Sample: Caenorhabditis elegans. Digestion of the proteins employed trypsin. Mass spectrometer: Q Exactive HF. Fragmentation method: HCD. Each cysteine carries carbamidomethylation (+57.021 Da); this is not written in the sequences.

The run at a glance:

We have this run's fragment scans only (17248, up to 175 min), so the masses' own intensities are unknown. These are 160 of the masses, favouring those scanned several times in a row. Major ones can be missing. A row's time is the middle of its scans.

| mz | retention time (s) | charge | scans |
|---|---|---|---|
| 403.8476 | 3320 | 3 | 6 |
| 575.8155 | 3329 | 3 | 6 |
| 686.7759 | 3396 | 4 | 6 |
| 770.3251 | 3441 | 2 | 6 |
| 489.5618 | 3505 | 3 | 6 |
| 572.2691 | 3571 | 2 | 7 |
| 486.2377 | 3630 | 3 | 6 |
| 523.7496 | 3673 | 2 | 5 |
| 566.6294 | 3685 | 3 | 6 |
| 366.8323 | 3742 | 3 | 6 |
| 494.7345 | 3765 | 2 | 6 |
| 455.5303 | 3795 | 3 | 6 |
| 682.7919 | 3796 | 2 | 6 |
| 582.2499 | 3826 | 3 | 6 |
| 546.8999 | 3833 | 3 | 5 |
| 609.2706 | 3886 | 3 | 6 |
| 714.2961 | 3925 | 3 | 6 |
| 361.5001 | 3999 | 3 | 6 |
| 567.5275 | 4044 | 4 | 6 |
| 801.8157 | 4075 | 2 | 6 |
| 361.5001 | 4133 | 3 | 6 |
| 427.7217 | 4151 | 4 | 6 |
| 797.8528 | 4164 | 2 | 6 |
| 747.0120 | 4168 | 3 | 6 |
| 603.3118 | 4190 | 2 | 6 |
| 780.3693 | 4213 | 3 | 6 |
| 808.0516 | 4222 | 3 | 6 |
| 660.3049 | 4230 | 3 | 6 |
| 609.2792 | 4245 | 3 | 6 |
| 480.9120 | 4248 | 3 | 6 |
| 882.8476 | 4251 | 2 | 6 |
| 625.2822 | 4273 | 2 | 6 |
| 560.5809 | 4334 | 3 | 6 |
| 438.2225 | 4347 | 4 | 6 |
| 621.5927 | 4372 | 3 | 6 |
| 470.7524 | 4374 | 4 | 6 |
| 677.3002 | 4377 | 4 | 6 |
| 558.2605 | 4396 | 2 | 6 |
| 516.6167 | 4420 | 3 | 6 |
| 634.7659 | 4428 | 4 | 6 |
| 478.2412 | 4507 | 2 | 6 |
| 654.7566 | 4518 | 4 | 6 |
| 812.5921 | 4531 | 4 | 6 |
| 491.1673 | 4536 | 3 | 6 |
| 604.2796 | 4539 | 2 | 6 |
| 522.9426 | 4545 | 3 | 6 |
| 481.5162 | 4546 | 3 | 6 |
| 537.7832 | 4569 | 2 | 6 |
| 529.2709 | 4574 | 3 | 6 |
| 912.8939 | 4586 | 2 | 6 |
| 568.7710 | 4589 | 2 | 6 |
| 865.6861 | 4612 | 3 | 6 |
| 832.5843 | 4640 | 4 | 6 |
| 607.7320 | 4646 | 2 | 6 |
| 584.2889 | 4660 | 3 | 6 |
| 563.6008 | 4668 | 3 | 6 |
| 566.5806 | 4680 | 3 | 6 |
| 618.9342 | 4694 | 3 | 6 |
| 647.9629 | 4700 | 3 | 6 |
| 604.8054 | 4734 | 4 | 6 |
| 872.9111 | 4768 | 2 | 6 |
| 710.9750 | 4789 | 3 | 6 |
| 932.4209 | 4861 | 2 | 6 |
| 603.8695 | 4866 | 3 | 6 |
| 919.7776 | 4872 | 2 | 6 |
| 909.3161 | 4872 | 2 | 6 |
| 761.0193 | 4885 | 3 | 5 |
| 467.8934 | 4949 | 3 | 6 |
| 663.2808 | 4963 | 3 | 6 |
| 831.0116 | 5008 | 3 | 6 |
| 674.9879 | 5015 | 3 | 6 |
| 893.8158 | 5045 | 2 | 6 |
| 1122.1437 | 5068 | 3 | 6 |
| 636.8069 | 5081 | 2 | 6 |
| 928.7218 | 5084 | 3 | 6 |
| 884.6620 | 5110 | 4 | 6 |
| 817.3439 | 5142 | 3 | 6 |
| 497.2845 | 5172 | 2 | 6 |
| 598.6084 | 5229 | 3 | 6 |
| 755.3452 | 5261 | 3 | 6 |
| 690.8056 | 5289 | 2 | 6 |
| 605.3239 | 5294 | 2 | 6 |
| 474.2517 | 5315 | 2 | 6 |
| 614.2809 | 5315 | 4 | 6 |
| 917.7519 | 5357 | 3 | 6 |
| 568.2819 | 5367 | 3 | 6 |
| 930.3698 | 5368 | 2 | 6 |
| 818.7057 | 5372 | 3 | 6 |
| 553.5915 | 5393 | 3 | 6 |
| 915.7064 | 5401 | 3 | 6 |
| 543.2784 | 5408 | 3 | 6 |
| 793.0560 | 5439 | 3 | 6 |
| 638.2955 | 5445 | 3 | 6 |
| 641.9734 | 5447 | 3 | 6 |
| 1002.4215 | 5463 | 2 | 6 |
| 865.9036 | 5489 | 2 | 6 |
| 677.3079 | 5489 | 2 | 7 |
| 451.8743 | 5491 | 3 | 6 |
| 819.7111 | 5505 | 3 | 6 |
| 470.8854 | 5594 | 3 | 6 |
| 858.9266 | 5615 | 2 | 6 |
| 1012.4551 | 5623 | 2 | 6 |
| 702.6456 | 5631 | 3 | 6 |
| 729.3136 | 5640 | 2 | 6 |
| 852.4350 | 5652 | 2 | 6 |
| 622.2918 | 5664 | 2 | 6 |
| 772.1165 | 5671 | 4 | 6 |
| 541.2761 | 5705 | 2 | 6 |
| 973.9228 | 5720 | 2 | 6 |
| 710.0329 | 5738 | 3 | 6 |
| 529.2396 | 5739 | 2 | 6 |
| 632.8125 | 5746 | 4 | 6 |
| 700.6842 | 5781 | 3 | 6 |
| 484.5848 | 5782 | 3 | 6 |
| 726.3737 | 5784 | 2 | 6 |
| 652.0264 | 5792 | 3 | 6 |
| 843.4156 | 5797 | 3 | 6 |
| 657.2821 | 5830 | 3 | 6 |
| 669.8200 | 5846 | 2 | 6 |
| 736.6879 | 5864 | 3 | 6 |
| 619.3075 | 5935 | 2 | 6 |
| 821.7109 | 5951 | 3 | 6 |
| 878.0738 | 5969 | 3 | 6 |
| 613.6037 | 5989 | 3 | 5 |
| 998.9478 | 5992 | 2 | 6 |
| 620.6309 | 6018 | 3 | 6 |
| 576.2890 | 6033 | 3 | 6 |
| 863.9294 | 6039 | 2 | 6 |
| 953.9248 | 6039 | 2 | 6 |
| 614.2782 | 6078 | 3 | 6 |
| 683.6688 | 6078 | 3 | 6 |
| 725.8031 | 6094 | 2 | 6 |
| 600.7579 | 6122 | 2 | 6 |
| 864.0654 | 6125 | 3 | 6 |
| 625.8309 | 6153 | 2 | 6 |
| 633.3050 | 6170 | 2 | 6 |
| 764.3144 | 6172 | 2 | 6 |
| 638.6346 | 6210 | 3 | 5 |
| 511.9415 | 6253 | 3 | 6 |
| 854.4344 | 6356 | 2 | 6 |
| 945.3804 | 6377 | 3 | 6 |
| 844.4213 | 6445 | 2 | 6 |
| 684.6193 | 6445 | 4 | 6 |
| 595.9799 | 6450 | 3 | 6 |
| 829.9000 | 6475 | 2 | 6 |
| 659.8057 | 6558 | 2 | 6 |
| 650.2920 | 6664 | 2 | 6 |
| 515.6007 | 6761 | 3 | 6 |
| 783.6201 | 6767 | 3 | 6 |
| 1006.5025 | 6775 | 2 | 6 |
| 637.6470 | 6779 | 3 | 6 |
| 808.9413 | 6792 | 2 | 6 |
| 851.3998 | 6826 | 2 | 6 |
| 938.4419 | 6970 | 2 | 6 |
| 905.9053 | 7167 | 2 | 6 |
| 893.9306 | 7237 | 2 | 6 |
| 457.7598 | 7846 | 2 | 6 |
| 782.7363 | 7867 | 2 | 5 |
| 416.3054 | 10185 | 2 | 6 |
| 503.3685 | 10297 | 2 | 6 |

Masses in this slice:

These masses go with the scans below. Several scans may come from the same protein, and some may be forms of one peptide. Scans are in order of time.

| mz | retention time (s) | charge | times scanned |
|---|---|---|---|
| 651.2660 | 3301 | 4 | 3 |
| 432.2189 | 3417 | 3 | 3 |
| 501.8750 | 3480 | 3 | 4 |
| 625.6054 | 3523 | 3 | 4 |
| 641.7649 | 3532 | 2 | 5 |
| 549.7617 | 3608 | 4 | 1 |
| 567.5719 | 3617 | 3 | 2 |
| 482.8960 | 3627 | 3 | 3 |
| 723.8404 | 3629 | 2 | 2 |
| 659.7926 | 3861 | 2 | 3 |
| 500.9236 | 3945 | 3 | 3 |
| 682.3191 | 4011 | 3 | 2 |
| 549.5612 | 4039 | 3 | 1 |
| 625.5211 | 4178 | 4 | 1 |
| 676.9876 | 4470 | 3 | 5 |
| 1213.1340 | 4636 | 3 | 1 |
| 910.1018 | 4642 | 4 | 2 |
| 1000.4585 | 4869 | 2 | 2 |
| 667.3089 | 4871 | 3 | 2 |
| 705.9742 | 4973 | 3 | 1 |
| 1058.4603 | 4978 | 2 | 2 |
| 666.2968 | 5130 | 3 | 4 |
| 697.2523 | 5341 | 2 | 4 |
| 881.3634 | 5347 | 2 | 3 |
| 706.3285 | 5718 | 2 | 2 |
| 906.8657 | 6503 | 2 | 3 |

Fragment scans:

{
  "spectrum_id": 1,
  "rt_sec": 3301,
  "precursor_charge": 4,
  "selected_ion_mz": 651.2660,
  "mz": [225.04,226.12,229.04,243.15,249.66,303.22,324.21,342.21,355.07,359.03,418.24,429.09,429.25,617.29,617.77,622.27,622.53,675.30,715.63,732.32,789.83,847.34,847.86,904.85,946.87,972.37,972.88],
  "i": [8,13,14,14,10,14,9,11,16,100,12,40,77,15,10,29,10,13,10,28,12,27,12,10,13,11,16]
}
Explained peaks: nothing assigned
Putative IDs: unidentified

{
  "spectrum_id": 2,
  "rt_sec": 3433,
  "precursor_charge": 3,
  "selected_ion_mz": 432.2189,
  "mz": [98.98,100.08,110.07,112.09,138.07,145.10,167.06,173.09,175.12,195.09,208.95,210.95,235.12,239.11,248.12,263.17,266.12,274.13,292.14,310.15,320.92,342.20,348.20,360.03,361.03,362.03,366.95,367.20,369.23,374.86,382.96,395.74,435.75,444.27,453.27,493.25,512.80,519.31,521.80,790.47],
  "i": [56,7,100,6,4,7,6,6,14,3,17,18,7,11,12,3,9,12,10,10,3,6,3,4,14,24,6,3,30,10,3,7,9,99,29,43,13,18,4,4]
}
Explained peaks: 175.12 is y1 | 369.23 is y3 | 493.25 is y8^2+ | 374.86 is y9^3+ | 173.09 is b2 | 310.15 is b3 | 790.47 is y7-H3PO4 | 395.74 is y7-H3PO4^2+ | 444.27 is y8-H3PO4^2+ | 512.80 is y9-H3PO4^2+ | 292.14 is b3-H2O | 145.10 is a2 | 235.12 is internal HP | 239.11 is internal TH | 110.07 is immonium H | 112.09 is immonium R-NH3
Putative IDs: {"ATHPPVRS(+79.97)PPR": "99%"}

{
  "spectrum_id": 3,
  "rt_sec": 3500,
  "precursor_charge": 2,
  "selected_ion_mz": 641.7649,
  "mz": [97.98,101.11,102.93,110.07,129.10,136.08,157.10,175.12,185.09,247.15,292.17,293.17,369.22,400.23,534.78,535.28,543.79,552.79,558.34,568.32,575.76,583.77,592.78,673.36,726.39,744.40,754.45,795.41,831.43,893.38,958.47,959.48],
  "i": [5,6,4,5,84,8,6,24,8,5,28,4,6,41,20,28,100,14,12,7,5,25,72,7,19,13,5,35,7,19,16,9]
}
Explained peaks: 175.12 is y1 | 400.23 is y3 | 292.17 is b2 | 568.32 is y5-H3PO4 | 726.39 is y7-H3PO4 | 893.38 is y8-H3PO4 | 101.11 is a1 | 592.78 is p-H3PO4^2+ | 136.08 is immonium Y
Putative IDs: {"KYS(+79.97)GTVS(+79.97)PQR": "95%"}

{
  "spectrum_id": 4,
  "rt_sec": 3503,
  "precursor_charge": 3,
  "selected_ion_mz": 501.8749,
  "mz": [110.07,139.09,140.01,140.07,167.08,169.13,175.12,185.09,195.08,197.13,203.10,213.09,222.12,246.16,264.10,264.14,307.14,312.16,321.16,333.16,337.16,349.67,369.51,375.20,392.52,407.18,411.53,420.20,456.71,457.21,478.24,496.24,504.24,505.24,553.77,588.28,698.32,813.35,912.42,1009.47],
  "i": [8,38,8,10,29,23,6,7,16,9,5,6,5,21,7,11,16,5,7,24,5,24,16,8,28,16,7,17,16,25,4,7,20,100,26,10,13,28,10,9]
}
Explained peaks: 175.12 is y1 | 246.16 is y2 | 375.20 is y3 | 504.24 is y4 | 321.16 is y5^2+ | 698.32 is y6 | 349.67 is y6^2+ | 813.35 is y7 | 407.18 is y7^2+ | 912.42 is y8 | 456.71 is y8^2+ | 1009.47 is y9 | 505.24 is y9^2+ | 553.77 is y10^2+ | 369.51 is y10^3+ | 496.24 is y9-H2O^2+ | 588.28 is y11-H3PO4^2+ | 213.09 is b2-H2O | 203.10 is a2 | 169.13 is internal PV-CO | 197.13 is internal PV | 312.16 is internal PVD | 110.07 is immonium H
Putative IDs: {"ETS(+79.97)PPVDGHEEAR": "95%"}

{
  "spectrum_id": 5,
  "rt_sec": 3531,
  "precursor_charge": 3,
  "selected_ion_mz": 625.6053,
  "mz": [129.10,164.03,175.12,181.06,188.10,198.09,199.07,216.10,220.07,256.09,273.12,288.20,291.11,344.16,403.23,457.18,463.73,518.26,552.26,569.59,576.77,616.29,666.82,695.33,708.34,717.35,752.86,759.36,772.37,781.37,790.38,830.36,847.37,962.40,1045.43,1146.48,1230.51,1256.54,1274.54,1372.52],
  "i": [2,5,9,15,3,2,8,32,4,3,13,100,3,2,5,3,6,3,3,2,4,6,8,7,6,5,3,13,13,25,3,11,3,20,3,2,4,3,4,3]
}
Explained peaks: 175.12 is y1 | 288.20 is y2 | 403.23 is y3 | 518.26 is y4 | 463.73 is y7^2+ | 576.77 is y9^2+ | 830.36 is y14^2+ | 216.10 is b2 | 273.12 is b3 | 344.16 is b4 | 616.29 is y10-H2O^2+ | 666.82 is y11-H3PO4^2+ | 717.35 is y12-H3PO4^2+ | 752.86 is y13-H3PO4^2+ | 781.37 is y14-H3PO4^2+ | 198.09 is b2-H2O | 199.07 is b2-NH3 | 256.09 is b3-NH3 | 188.10 is a2
Putative IDs: {"SQGATT(+79.97)PPEHRDDDIR": "98%"}

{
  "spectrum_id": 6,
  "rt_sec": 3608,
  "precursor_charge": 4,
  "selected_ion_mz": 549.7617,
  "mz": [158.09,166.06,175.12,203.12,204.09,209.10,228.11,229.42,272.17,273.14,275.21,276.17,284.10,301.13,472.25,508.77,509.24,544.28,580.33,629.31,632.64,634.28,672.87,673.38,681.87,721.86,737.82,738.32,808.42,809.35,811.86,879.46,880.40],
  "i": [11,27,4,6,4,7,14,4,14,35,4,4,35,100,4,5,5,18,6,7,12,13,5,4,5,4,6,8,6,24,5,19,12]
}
Explained peaks: 275.21 is y2 | 808.42 is y6 | 879.46 is y7 | 508.77 is y8^2+ | 544.28 is y9^2+ | 632.64 is y16^3+ | 301.13 is b2 | 273.14 is a2 | 209.10 is internal AH | 276.17 is internal FK
Putative IDs: {"YHPDRNPNDAHAQEEFKK": "90%"}

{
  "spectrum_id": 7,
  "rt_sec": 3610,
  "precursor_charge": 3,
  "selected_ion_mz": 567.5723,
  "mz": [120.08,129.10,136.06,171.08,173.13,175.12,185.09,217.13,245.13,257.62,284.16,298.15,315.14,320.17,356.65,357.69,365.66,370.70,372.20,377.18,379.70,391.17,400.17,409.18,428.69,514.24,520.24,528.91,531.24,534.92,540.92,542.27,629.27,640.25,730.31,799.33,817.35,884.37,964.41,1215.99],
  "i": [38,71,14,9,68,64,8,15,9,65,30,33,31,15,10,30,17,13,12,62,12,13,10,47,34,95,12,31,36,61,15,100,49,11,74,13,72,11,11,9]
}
Explained peaks: 175.12 is y1 | 377.18 is y3 | 514.24 is y4 | 257.62 is y4^2+ | 629.27 is y5 | 315.14 is y5^2+ | 730.31 is y6 | 365.66 is y6^2+ | 817.35 is y7 | 409.18 is y7^2+ | 964.41 is y8 | 531.24 is y9^2+ | 372.20 is b3 | 640.25 is b5 | 884.37 is b7 | 356.65 is y6-H2O^2+ | 799.33 is y7-H2O | 400.17 is y7-H2O^2+ | 542.27 is b5-H3PO4 | 320.17 is b6-H3PO4^2+ | 534.92 is p-H3PO4^3+ | 217.13 is internal PF-CO | 245.13 is internal PF | 120.08 is immonium F
Putative IDs: {"SQRTS(+79.97)PFSTDHSDR": "75%", "SQRT(+79.97)SPFSTDHSDR": "20%"}

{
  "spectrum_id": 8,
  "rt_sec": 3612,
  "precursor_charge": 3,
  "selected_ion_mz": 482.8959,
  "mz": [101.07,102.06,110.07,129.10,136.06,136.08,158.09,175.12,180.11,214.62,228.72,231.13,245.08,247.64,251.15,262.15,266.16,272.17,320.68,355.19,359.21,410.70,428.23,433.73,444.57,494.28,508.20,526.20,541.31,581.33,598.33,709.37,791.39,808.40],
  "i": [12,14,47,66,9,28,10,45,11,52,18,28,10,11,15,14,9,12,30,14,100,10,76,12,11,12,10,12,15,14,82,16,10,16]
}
Explained peaks: 175.12 is y1 | 262.15 is y2 | 359.21 is y3 | 180.11 is y3^2+ | 526.20 is y4 | 266.16 is b2 | 494.28 is b4 | 247.64 is b4^2+ | 808.40 is b7 | 158.09 is y1-NH3 | 428.23 is y4-H3PO4 | 508.20 is y4-H2O | 214.62 is y4-H3PO4^2+ | 541.31 is y5-H3PO4 | 598.33 is y6-H3PO4 | 245.08 is internal DE | 251.15 is internal HL | 101.07 is immonium Q | 102.06 is immonium E | 110.07 is immonium H
Putative IDs: {"KHLDEQGLS(+79.97)PSR": "99%"}

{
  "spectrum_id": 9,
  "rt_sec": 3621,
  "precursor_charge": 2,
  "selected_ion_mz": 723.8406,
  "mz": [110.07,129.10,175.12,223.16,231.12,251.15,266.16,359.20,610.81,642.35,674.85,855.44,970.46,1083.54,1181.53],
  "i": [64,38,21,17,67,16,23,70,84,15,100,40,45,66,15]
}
The same neutral mass as scan 8, at another charge and at about the same time. Shared peaks include that scan's b2, y1 and y3.
Explained peaks: 175.12 is y1 | 359.20 is y3 | 1181.53 is y10 | 266.16 is b2 | 855.44 is y8-H3PO4 | 970.46 is y9-H3PO4 | 1083.54 is y10-H3PO4 | 610.81 is y11-H3PO4^2+ | 674.85 is p-H3PO4^2+ | 223.16 is internal HL-CO | 251.15 is internal HL | 110.07 is immonium H
Putative IDs: {"KHLDEQGLS(+79.97)PSR": "98%"}

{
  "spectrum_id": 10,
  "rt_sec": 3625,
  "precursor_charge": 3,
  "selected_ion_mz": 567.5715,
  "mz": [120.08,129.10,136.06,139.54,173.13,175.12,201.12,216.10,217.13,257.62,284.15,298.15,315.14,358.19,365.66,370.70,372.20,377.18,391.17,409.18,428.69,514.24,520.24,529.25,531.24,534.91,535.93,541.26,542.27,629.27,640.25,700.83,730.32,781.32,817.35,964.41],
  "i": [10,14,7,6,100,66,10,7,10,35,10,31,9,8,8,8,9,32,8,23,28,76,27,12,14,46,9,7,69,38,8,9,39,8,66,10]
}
Explained peaks: 175.12 is y1 | 377.18 is y3 | 514.24 is y4 | 257.62 is y4^2+ | 629.27 is y5 | 315.14 is y5^2+ | 730.32 is y6 | 365.66 is y6^2+ | 817.35 is y7 | 409.18 is y7^2+ | 964.41 is y8 | 531.24 is y9^2+ | 216.10 is b2 | 372.20 is b3 | 640.25 is b5 | 542.27 is b5-H3PO4 | 534.91 is p-H3PO4^3+ | 120.08 is immonium F
Putative IDs: {"SQRTS(+79.97)PFSTDHSDR": "80%", "SQRT(+79.97)SPFSTDHSDR": "20%"}

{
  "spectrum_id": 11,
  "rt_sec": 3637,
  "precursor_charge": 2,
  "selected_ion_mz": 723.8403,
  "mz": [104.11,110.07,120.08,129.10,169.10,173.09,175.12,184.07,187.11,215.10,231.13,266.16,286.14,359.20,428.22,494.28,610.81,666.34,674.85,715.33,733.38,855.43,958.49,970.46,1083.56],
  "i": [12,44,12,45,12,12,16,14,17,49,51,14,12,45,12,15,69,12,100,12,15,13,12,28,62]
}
The same neutral mass as scan 8, in a different charge state and at about the same time. Recurring here: scan 8's b2, b4, y1 and y3.
Explained peaks: 175.12 is y1 | 359.20 is y3 | 266.16 is b2 | 494.28 is b4 | 428.22 is y4-H3PO4 | 855.43 is y8-H3PO4 | 970.46 is y9-H3PO4 | 1083.56 is y10-H3PO4 | 610.81 is y11-H3PO4^2+ | 733.38 is b6-H2O | 674.85 is p-H3PO4^2+ | 715.33 is p-NH3^2+ | 110.07 is immonium H
Putative IDs: {"KHLDEQGLS(+79.97)PSR": "98%"}

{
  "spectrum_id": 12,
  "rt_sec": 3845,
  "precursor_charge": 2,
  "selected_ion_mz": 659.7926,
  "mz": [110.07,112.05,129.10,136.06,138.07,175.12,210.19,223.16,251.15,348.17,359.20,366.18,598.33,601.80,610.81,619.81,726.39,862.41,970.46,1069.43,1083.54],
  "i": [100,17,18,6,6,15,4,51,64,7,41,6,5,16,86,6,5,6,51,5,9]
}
Relative to scan 8, this peptide measures about 128.10 Da lighter. Recurring here: scan 8's y1 and y3. Moved by the same mass: that scan's b4 to 366.18 (b3 here).
Explained peaks: 175.12 is y1 | 359.20 is y3 | 251.15 is b2 | 366.18 is b3 | 598.33 is y6-H3PO4 | 726.39 is y7-H3PO4 | 970.46 is y9-H3PO4 | 1083.54 is y10-H3PO4 | 348.17 is b3-H2O | 862.41 is b8-H3PO4 | 223.16 is a2 | 610.81 is p-H3PO4^2+ | 110.07 is immonium H
Putative IDs: {"HLDEQGLS(+79.97)PSR": "99%"}

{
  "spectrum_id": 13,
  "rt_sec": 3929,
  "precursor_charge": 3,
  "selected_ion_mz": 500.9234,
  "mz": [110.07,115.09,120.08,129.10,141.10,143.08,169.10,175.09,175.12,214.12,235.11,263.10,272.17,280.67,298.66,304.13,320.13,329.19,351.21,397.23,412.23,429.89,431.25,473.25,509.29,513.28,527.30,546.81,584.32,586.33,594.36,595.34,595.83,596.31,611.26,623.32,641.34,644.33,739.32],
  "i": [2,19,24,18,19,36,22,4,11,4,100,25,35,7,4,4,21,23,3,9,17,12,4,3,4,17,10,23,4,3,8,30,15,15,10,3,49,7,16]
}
Explained peaks: 175.12 is y1 | 329.19 is y3 | 527.30 is y5 | 644.33 is y12^2+ | 429.89 is y12^3+ | 143.08 is b2 | 214.12 is b3 | 412.23 is y4-H2O | 509.29 is y5-H2O | 298.66 is y6-H3PO4^2+ | 546.81 is y11-H3PO4^2+ | 595.34 is y12-H3PO4^2+ | 586.33 is b13-H3PO4^2+ | 115.09 is a2 | 594.36 is internal PPASLK
Putative IDs: {"AAAPPASLKS(+79.97)PTPGR": "75%", "AAAPPASLKSPT(+79.97)PGR": "20%"}

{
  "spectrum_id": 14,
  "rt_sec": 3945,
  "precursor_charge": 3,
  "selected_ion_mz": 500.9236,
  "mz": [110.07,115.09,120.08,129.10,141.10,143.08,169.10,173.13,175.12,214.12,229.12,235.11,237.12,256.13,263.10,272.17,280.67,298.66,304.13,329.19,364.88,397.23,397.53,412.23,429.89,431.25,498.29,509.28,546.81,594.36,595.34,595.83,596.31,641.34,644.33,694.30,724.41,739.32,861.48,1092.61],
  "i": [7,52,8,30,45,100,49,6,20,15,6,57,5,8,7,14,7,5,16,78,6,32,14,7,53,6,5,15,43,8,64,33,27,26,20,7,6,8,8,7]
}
Explained peaks: 175.12 is y1 | 329.19 is y3 | 304.13 is y5^2+ | 694.30 is y6 | 644.33 is y12^2+ | 429.89 is y12^3+ | 143.08 is b2 | 214.12 is b3 | 412.23 is y4-H3PO4 | 509.28 is y5-H3PO4 | 596.31 is y6-H3PO4 | 298.66 is y6-H3PO4^2+ | 724.41 is y7-H3PO4 | 498.29 is y10-H3PO4^2+ | 1092.61 is y11-H3PO4 | 546.81 is y11-H3PO4^2+ | 595.34 is y12-H3PO4^2+ | 115.09 is a2 | 141.10 is internal AP-CO | 169.10 is internal AP | 256.13 is internal PAS | 594.36 is internal PPASLK
Putative IDs: {"AAAPPASLKSPT(+79.97)PGR": "95%"}

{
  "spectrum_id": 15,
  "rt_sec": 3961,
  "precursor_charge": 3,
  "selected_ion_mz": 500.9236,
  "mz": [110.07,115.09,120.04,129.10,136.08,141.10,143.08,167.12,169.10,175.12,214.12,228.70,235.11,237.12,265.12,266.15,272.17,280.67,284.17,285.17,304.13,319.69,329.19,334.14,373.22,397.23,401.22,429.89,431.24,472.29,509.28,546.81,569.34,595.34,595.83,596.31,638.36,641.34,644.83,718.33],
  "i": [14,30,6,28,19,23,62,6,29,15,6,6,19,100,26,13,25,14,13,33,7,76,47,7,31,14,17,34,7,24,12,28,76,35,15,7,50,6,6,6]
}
Same precursor as scan 14 and at about the same time. The peaks in common include that scan's b2, b3, y1, y3, y5^2+ and y12^3+.
Explained peaks: 175.12 is y1 | 329.19 is y3 | 304.13 is y5^2+ | 429.89 is y12^3+ | 143.08 is b2 | 214.12 is b3 | 509.28 is y5-H3PO4 | 596.31 is y6-H3PO4 | 546.81 is y11-H3PO4^2+ | 595.34 is y12-H3PO4^2+ | 115.09 is a2 | 266.15 is internal APP
Putative IDs: {"AAAPPASLKSPT(+79.97)PGR": "75%", "AAAPPASLKS(+79.97)PTPGR": "25%"}

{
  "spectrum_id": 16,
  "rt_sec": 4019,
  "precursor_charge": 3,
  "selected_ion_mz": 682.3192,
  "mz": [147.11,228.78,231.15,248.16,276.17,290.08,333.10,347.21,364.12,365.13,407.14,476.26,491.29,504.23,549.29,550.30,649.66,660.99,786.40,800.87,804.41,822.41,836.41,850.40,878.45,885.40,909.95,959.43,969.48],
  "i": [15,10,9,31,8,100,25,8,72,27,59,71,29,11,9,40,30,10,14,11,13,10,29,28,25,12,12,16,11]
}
Explained peaks: 147.11 is y1 | 248.16 is y2 | 491.29 is y5 | 850.40 is y8 | 885.40 is y16^2+ | 276.17 is b2 | 347.21 is b3 | 476.26 is b4 | 786.40 is y8-CH4SO | 836.41 is y16-H3PO4^2+ | 909.95 is y17-H3PO4^2+ | 549.29 is b10-H3PO4^2+ | 649.66 is p-H3PO4^3+ | 660.99 is p-CH4SO^3+ | 364.12 is internal M(+15.99)DT
Putative IDs: {"KFAEVERPAS(+79.97)PM(+15.99)DTAATK": "90%"}

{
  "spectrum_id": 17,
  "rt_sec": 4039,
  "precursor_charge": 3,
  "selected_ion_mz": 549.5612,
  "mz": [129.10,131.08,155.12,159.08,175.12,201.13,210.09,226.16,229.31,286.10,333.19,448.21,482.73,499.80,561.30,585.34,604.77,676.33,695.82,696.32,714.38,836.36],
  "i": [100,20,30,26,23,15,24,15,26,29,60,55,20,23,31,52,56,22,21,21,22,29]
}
Explained peaks: 175.12 is y1 | 333.19 is y3 | 448.21 is y4 | 561.30 is y5 | 676.33 is y6 | 836.36 is y7 | 482.73 is y8^2+ | 604.77 is y10^2+ | 159.08 is b2 | 695.82 is y12-H3PO4^2+ | 131.08 is a2 | 696.32 is y12-H3PO4^2+ 13C
Putative IDs: {"GTS(+79.97)IDEKCDLDASR": "95%"}

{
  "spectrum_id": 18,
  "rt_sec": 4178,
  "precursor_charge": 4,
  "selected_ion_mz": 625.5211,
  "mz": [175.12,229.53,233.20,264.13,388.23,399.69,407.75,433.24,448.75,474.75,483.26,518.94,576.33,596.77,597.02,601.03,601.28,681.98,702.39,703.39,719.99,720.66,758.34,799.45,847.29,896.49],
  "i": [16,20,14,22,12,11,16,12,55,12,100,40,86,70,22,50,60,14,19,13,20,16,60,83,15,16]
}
Explained peaks: nothing assigned
Putative IDs: no confident match

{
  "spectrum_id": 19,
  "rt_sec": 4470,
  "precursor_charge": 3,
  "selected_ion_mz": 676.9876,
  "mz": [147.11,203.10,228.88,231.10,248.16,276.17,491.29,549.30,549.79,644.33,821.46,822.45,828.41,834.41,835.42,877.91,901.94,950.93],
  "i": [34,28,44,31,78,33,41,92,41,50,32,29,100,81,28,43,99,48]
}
Against scan 16, the neutral mass is about 15.99 Da lighter. Recurring here: scan 16's b2, y1, y2 and y5. Shifted by that mass: that scan's y8 to 834.41.
Explained peaks: 147.11 is y1 | 248.16 is y2 | 491.29 is y5 | 834.41 is y8 | 950.93 is y17^2+ | 276.17 is b2 | 828.41 is y16-H3PO4^2+ | 901.94 is y17-H3PO4^2+ | 549.30 is b10-H3PO4^2+ | 644.33 is p-H3PO4^3+
Putative IDs: {"KFAEVERPAS(+79.97)PMDTAATK": "90%"}

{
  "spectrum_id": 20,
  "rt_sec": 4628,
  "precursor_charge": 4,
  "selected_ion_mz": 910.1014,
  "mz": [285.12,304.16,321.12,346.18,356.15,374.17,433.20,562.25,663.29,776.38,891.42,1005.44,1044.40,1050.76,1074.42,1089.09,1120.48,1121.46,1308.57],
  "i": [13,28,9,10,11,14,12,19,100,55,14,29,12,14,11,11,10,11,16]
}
Explained peaks: 304.16 is y2 | 433.20 is y3 | 562.25 is y4 | 663.29 is y5 | 776.38 is y6 | 891.42 is y7 | 1005.44 is y8 | 1120.48 is y9 | 1308.57 is y11 | 374.17 is b5 | 285.12 is b4-H2O | 356.15 is b5-H2O | 346.18 is a5
Putative IDs: {"SSAGAGGGGGCVADRGEHDSS(+79.97)FDDSTDNDLTEEER": "25%", "SSAGAGGGGGCVADRGEHDS(+79.97)SFDDSTDNDLTEEER": "25%", "S(+79.97)SAGAGGGGGCVADRGEHDSSFDDSTDNDLTEEER": "20%", "SS(+79.97)AGAGGGGGCVADRGEHDSSFDDSTDNDLTEEER": "15%"}

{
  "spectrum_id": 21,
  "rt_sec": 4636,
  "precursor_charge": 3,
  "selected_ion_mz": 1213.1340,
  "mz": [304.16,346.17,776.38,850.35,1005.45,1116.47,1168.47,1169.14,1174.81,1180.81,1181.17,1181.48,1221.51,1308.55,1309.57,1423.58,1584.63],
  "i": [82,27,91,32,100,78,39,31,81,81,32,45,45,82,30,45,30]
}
Explained peaks: 304.16 is y2 | 776.38 is y6 | 1005.45 is y8 | 1221.51 is y10 | 1308.55 is y11 | 1423.58 is y12
Putative IDs: {"S(+79.97)SAGAGGGGGCVADRGEHDSSFDDSTDNDLTEEER": "20%", "SS(+79.97)AGAGGGGGCVADRGEHDSSFDDSTDNDLTEEER": "15%", "SSAGAGGGGGCVADRGEHDS(+79.97)SFDDSTDNDLTEEER": "10%", "SSAGAGGGGGCVADRGEHDSS(+79.97)FDDSTDNDLTEEER": "10%"}

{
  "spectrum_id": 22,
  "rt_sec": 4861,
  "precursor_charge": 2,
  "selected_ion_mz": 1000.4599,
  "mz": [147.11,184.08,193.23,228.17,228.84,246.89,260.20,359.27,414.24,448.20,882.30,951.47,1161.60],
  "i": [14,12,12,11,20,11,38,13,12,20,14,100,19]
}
Explained peaks: 147.11 is y1 | 260.20 is y2 | 359.27 is y3 | 1161.60 is y11 | 228.17 is b2 | 414.24 is b4 | 951.47 is p-H3PO4^2+
Putative IDs: {"VKADS(+79.97)EEAESEGTVEVLK": "75%", "VKADSEEAES(+79.97)EGTVEVLK": "10%"}

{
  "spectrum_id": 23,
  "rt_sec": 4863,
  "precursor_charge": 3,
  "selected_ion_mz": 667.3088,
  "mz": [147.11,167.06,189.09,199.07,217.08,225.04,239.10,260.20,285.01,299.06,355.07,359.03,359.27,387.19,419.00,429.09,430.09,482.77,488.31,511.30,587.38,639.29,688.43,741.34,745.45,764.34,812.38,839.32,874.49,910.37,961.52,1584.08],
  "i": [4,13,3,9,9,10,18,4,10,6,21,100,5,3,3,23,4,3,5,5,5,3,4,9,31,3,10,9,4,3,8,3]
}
Explained peaks: 147.11 is y1 | 260.20 is y2 | 359.27 is y3 | 488.31 is y4 | 587.38 is y5 | 688.43 is y6 | 745.45 is y7 | 874.49 is y8 | 961.52 is y9 | 839.32 is b7 | 910.37 is b8 | 741.34 is b7-H3PO4 | 812.38 is b8-H3PO4
Putative IDs: {"VKADS(+79.97)EEAESEGTVEVLK": "99%"}

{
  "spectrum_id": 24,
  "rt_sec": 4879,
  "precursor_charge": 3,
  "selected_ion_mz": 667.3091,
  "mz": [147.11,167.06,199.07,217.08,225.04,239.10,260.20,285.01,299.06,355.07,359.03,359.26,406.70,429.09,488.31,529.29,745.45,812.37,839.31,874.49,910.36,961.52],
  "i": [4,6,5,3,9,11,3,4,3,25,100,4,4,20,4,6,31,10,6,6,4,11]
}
The same precursor as scan 23 and at about the same time. Shared peaks include scan 23's b8, y1, y2, y3, y4, y7, y8 and y9.
Explained peaks: 147.11 is y1 | 260.20 is y2 | 359.26 is y3 | 488.31 is y4 | 745.45 is y7 | 874.49 is y8 | 961.52 is y9 | 839.31 is b7 | 910.36 is b8 | 812.37 is b8-H3PO4 | 406.70 is b8-H3PO4^2+
Putative IDs: {"VKADS(+79.97)EEAESEGTVEVLK": "98%"}

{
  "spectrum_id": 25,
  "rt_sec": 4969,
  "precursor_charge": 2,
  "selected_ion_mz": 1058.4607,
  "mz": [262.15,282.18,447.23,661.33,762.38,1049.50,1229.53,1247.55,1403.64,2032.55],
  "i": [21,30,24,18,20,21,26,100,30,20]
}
Explained peaks: 262.15 is y2 | 447.23 is y4 | 661.33 is y6 | 762.38 is y7 | 1049.50 is y10 | 1247.55 is y12-H3PO4 | 1403.64 is y14-H3PO4 | 282.18 is b3-H2O
Putative IDs: {"VSLADEGVES(+79.97)GTETDVNASR": "85%"}

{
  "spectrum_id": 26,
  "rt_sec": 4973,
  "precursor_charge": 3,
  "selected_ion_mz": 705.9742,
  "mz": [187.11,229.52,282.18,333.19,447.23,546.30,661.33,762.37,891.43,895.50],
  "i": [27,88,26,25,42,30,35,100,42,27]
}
Same neutral mass as scan 25, at another charge and at about the same time. Shared peaks include that scan's y4, y6 and y7.
Explained peaks: 333.19 is y3 | 447.23 is y4 | 546.30 is y5 | 661.33 is y6 | 762.37 is y7 | 891.43 is y8 | 187.11 is b2 | 282.18 is b3-H2O
Putative IDs: {"VSLADEGVES(+79.97)GTETDVNASR": "80%", "VSLADEGVESGT(+79.97)ETDVNASR": "5%", "VS(+79.97)LADEGVESGTETDVNASR": "5%"}

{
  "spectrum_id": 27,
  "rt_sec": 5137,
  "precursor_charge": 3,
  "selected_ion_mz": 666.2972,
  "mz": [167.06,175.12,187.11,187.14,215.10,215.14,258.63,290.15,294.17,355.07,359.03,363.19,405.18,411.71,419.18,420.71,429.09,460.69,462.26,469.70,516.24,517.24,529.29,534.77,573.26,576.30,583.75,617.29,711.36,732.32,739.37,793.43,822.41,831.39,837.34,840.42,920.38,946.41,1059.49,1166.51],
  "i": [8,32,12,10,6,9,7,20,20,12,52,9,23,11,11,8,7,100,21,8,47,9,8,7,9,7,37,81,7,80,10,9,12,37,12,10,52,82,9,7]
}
Explained peaks: 175.12 is y1 | 290.15 is y2 | 516.24 is y4 | 258.63 is y4^2+ | 617.29 is y5 | 732.32 is y6 | 831.39 is y7 | 946.41 is y8 | 1059.49 is y9 | 294.17 is b2 | 837.34 is b7 | 419.18 is b7^2+ | 469.70 is b8^2+ | 1166.51 is b10 | 583.75 is b10^2+ | 363.19 is b3-H3PO4 | 462.26 is b4-H3PO4 | 576.30 is b6-H3PO4 | 739.37 is b7-H3PO4 | 840.42 is b8-H3PO4 | 920.38 is b8-H2O | 420.71 is b8-H3PO4^2+ | 460.69 is b8-H2O^2+ | 517.24 is b9-H2O^2+ | 534.77 is b10-H3PO4^2+ | 187.11 is internal DV-CO | 187.14 is internal TI-CO | 215.10 is internal DV | 215.14 is internal TI
Putative IDs: {"RHS(+79.97)VGGYTIDVDTPEDR": "99%"}

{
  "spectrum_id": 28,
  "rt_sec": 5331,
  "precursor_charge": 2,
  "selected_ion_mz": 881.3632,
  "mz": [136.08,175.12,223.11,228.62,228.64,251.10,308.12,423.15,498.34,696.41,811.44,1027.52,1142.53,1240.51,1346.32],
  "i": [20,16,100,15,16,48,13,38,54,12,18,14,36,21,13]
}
Explained peaks: 175.12 is y1 | 498.34 is y4 | 1240.51 is y10 | 251.10 is b2 | 308.12 is b3 | 423.15 is b4 | 696.41 is y6-H3PO4 | 811.44 is y7-H3PO4 | 1142.53 is y10-H3PO4 | 223.11 is a2 | 136.08 is immonium Y
Putative IDs: {"SYGDVDSEDES(+79.97)PILR": "99%"}

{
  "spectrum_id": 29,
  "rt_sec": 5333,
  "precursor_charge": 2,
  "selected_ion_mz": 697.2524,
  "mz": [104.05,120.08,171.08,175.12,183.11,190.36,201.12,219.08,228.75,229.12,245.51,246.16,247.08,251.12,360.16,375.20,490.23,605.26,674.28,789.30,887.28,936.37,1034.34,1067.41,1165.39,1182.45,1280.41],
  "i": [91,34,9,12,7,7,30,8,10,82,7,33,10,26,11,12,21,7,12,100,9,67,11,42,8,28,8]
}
Explained peaks: 175.12 is y1 | 246.16 is y2 | 375.20 is y3 | 490.23 is y4 | 605.26 is y5 | 887.28 is y7 | 1034.34 is y8 | 1165.39 is y9 | 1280.41 is y10 | 229.12 is b2 | 360.16 is b3 | 674.28 is y6-H3PO4 | 789.30 is y7-H3PO4 | 936.37 is y8-H3PO4 | 1067.41 is y9-H3PO4 | 1182.45 is y10-H3PO4 | 201.12 is a2 | 219.08 is internal DM-CO | 247.08 is internal DM | 104.05 is immonium M | 120.08 is immonium F
Putative IDs: {"IDMFDS(+79.97)DDEAR": "99%"}

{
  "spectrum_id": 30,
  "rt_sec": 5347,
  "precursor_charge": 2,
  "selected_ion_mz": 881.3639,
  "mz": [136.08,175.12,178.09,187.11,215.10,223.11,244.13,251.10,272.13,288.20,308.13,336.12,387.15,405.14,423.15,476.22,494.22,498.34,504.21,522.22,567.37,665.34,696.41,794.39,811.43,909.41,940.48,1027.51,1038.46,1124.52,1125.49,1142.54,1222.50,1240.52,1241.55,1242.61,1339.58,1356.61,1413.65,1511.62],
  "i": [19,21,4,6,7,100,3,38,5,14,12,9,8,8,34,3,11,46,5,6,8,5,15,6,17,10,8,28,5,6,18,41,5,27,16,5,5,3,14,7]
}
The same precursor as scan 28 and at about the same time. The peaks in common include scan 28's b2, b3, b4, y1, y4 and y10.
Explained peaks: 175.12 is y1 | 288.20 is y2 | 498.34 is y4 | 665.34 is y5 | 794.39 is y6 | 909.41 is y7 | 1038.46 is y8 | 1125.49 is y9 | 1240.52 is y10 | 1339.58 is y11 | 251.10 is b2 | 308.13 is b3 | 423.15 is b4 | 522.22 is b5 | 567.37 is y5-H3PO4 | 696.41 is y6-H3PO4 | 811.43 is y7-H3PO4 | 940.48 is y8-H3PO4 | 1027.51 is y9-H3PO4 | 1142.54 is y10-H3PO4 | 1222.50 is y10-H2O | 1413.65 is y13-H3PO4 | 405.14 is b4-H2O | 504.21 is b5-H2O | 223.11 is a2 | 494.22 is a5 | 187.11 is internal DV-CO | 215.10 is internal DV | 272.13 is internal GDV | 336.12 is internal YGD | 387.15 is internal GDVD | 136.08 is immonium Y
Putative IDs: {"SYGDVDSEDES(+79.97)PILR": "99%"}

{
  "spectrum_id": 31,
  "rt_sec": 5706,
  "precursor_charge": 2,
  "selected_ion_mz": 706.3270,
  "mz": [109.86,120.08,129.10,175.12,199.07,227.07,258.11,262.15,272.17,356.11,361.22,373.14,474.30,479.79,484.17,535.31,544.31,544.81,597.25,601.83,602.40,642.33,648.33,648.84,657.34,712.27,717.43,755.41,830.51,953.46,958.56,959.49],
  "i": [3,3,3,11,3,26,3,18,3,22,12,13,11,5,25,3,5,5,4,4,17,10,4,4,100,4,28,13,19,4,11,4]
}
Explained peaks: 175.12 is y1 | 262.15 is y2 | 361.22 is y3 | 474.30 is y4 | 602.40 is y5 | 717.43 is y6 | 830.51 is y7 | 958.56 is y8 | 479.79 is y8^2+ | 544.31 is y9^2+ | 601.83 is y10^2+ | 535.31 is y9-H2O^2+ | 227.07 is b2-H3PO4 | 356.11 is b3-H3PO4 | 484.17 is b4-H3PO4 | 597.25 is b5-H3PO4 | 712.27 is b6-H3PO4 | 953.46 is b8-H3PO4 | 657.34 is p-H3PO4^2+ | 258.11 is internal EQ | 373.14 is internal DEQ | 544.81 is y9^2+ 13C
Putative IDs: {"(+42.01)-S(+79.97)DEQIDKLVSR": "99%"}

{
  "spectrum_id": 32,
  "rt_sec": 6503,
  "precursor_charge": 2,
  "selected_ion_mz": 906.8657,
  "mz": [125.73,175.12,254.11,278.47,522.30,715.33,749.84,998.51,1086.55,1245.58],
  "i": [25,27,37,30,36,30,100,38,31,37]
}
Explained peaks: 175.12 is y1 | 522.30 is y4 | 998.51 is y8 | 715.33 is y12^2+ | 749.84 is y13-H3PO4^2+
Putative IDs: {"SES(+79.97)PSCSSNQFSFLR": "80%"}

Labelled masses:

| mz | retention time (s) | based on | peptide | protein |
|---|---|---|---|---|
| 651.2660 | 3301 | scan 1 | unknown | - |
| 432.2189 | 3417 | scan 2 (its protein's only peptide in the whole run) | ATHPPVRS(+79.97)PPR | ccb-1 (rests on one peptide) |
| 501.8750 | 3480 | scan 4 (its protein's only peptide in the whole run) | ETS(+79.97)PPVDGHEEAR | msi-1 (rests on one peptide) |
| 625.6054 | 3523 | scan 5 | SQGATT(+79.97)PPEHRDDDIR | dnj-25 |
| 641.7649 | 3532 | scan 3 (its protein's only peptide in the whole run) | KYS(+79.97)GTVS(+79.97)PQR | rgs-1 (rests on one peptide) |
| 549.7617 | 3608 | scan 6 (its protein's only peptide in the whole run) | YHPDRNPNDAHAQEEFKK | dnj-16 (rests on one peptide) |
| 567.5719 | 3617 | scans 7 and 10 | SQRTS(+79.97)PFSTDHSDR (site uncertain) | Nuclear receptor domain-containing protein (Q22215) |
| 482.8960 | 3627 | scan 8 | KHLDEQGLS(+79.97)PSR | RIIa domain-containing protein (Q20199) |
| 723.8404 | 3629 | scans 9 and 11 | KHLDEQGLS(+79.97)PSR | RIIa domain-containing protein (Q20199) |
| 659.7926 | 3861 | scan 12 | HLDEQGLS(+79.97)PSR | RIIa domain-containing protein (Q20199) |
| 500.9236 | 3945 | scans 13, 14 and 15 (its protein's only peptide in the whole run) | AAAPPASLKSPT(+79.97)PGR | clik-1 (rests on one peptide) |
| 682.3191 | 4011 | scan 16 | KFAEVERPAS(+79.97)PM(+15.99)DTAATK | RIIa domain-containing protein (Q20199) |
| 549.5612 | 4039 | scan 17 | GTS(+79.97)IDEKCDLDASR | Cyclin N-terminal domain-containing protein (A0A078BPD7) |
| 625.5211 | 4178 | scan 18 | unknown | - |
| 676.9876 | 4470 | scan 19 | KFAEVERPAS(+79.97)PMDTAATK | RIIa domain-containing protein (Q20199) |
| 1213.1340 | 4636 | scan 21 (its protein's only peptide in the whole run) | S(+79.97)SAGAGGGGGCVADRGEHDSSFDDSTDNDLTEEER (only a guess) | pqn-27, if the peptide is right (rests on one peptide) |
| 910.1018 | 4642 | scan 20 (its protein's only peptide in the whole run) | SSAGAGGGGGCVADRGEHDSS(+79.97)FDDSTDNDLTEEER (only a guess) | pqn-27, if the peptide is right (rests on one peptide) |
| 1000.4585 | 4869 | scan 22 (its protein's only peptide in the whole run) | VKADS(+79.97)EEAESEGTVEVLK (site uncertain) | clec-180 (rests on one peptide) |
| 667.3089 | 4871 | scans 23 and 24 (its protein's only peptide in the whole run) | VKADS(+79.97)EEAESEGTVEVLK | clec-180 (rests on one peptide) |
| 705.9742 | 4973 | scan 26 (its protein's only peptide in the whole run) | VSLADEGVES(+79.97)GTETDVNASR (site uncertain) | bicd-1 (rests on one peptide) |
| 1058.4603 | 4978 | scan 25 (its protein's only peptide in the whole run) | VSLADEGVES(+79.97)GTETDVNASR | bicd-1 (rests on one peptide) |
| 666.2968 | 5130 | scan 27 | RHS(+79.97)VGGYTIDVDTPEDR | RIIa domain-containing protein (Q20199) |
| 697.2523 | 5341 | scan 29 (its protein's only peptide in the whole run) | IDMFDS(+79.97)DDEAR | math-33 (rests on one peptide) |
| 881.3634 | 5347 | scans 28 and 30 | SYGDVDSEDES(+79.97)PILR | dnj-25 |
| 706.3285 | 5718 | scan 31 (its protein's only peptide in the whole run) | (+42.01)-S(+79.97)DEQIDKLVSR | uba-5 (rests on one peptide) |
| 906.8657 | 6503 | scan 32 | SES(+79.97)PSCSSNQFSFLR (uncertain) | Cyclin N-terminal domain-containing protein (A0A078BPD7), if the peptide is right |

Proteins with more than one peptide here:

- Scans 5, 28 and 30: 2 peptides of J domain-containing protein (dnj-25, A0A486WXP9). These scans cover residues 52-67 and 381-395 of its 786 residues.
- Scans 8, 9, 11, 12, 16, 19 and 27: 4 peptides of RIIa domain-containing protein (CELE_F39H12.3, Q20199). These scans cover residues 70-87, 127-143 and 186-197 of its 210 residues.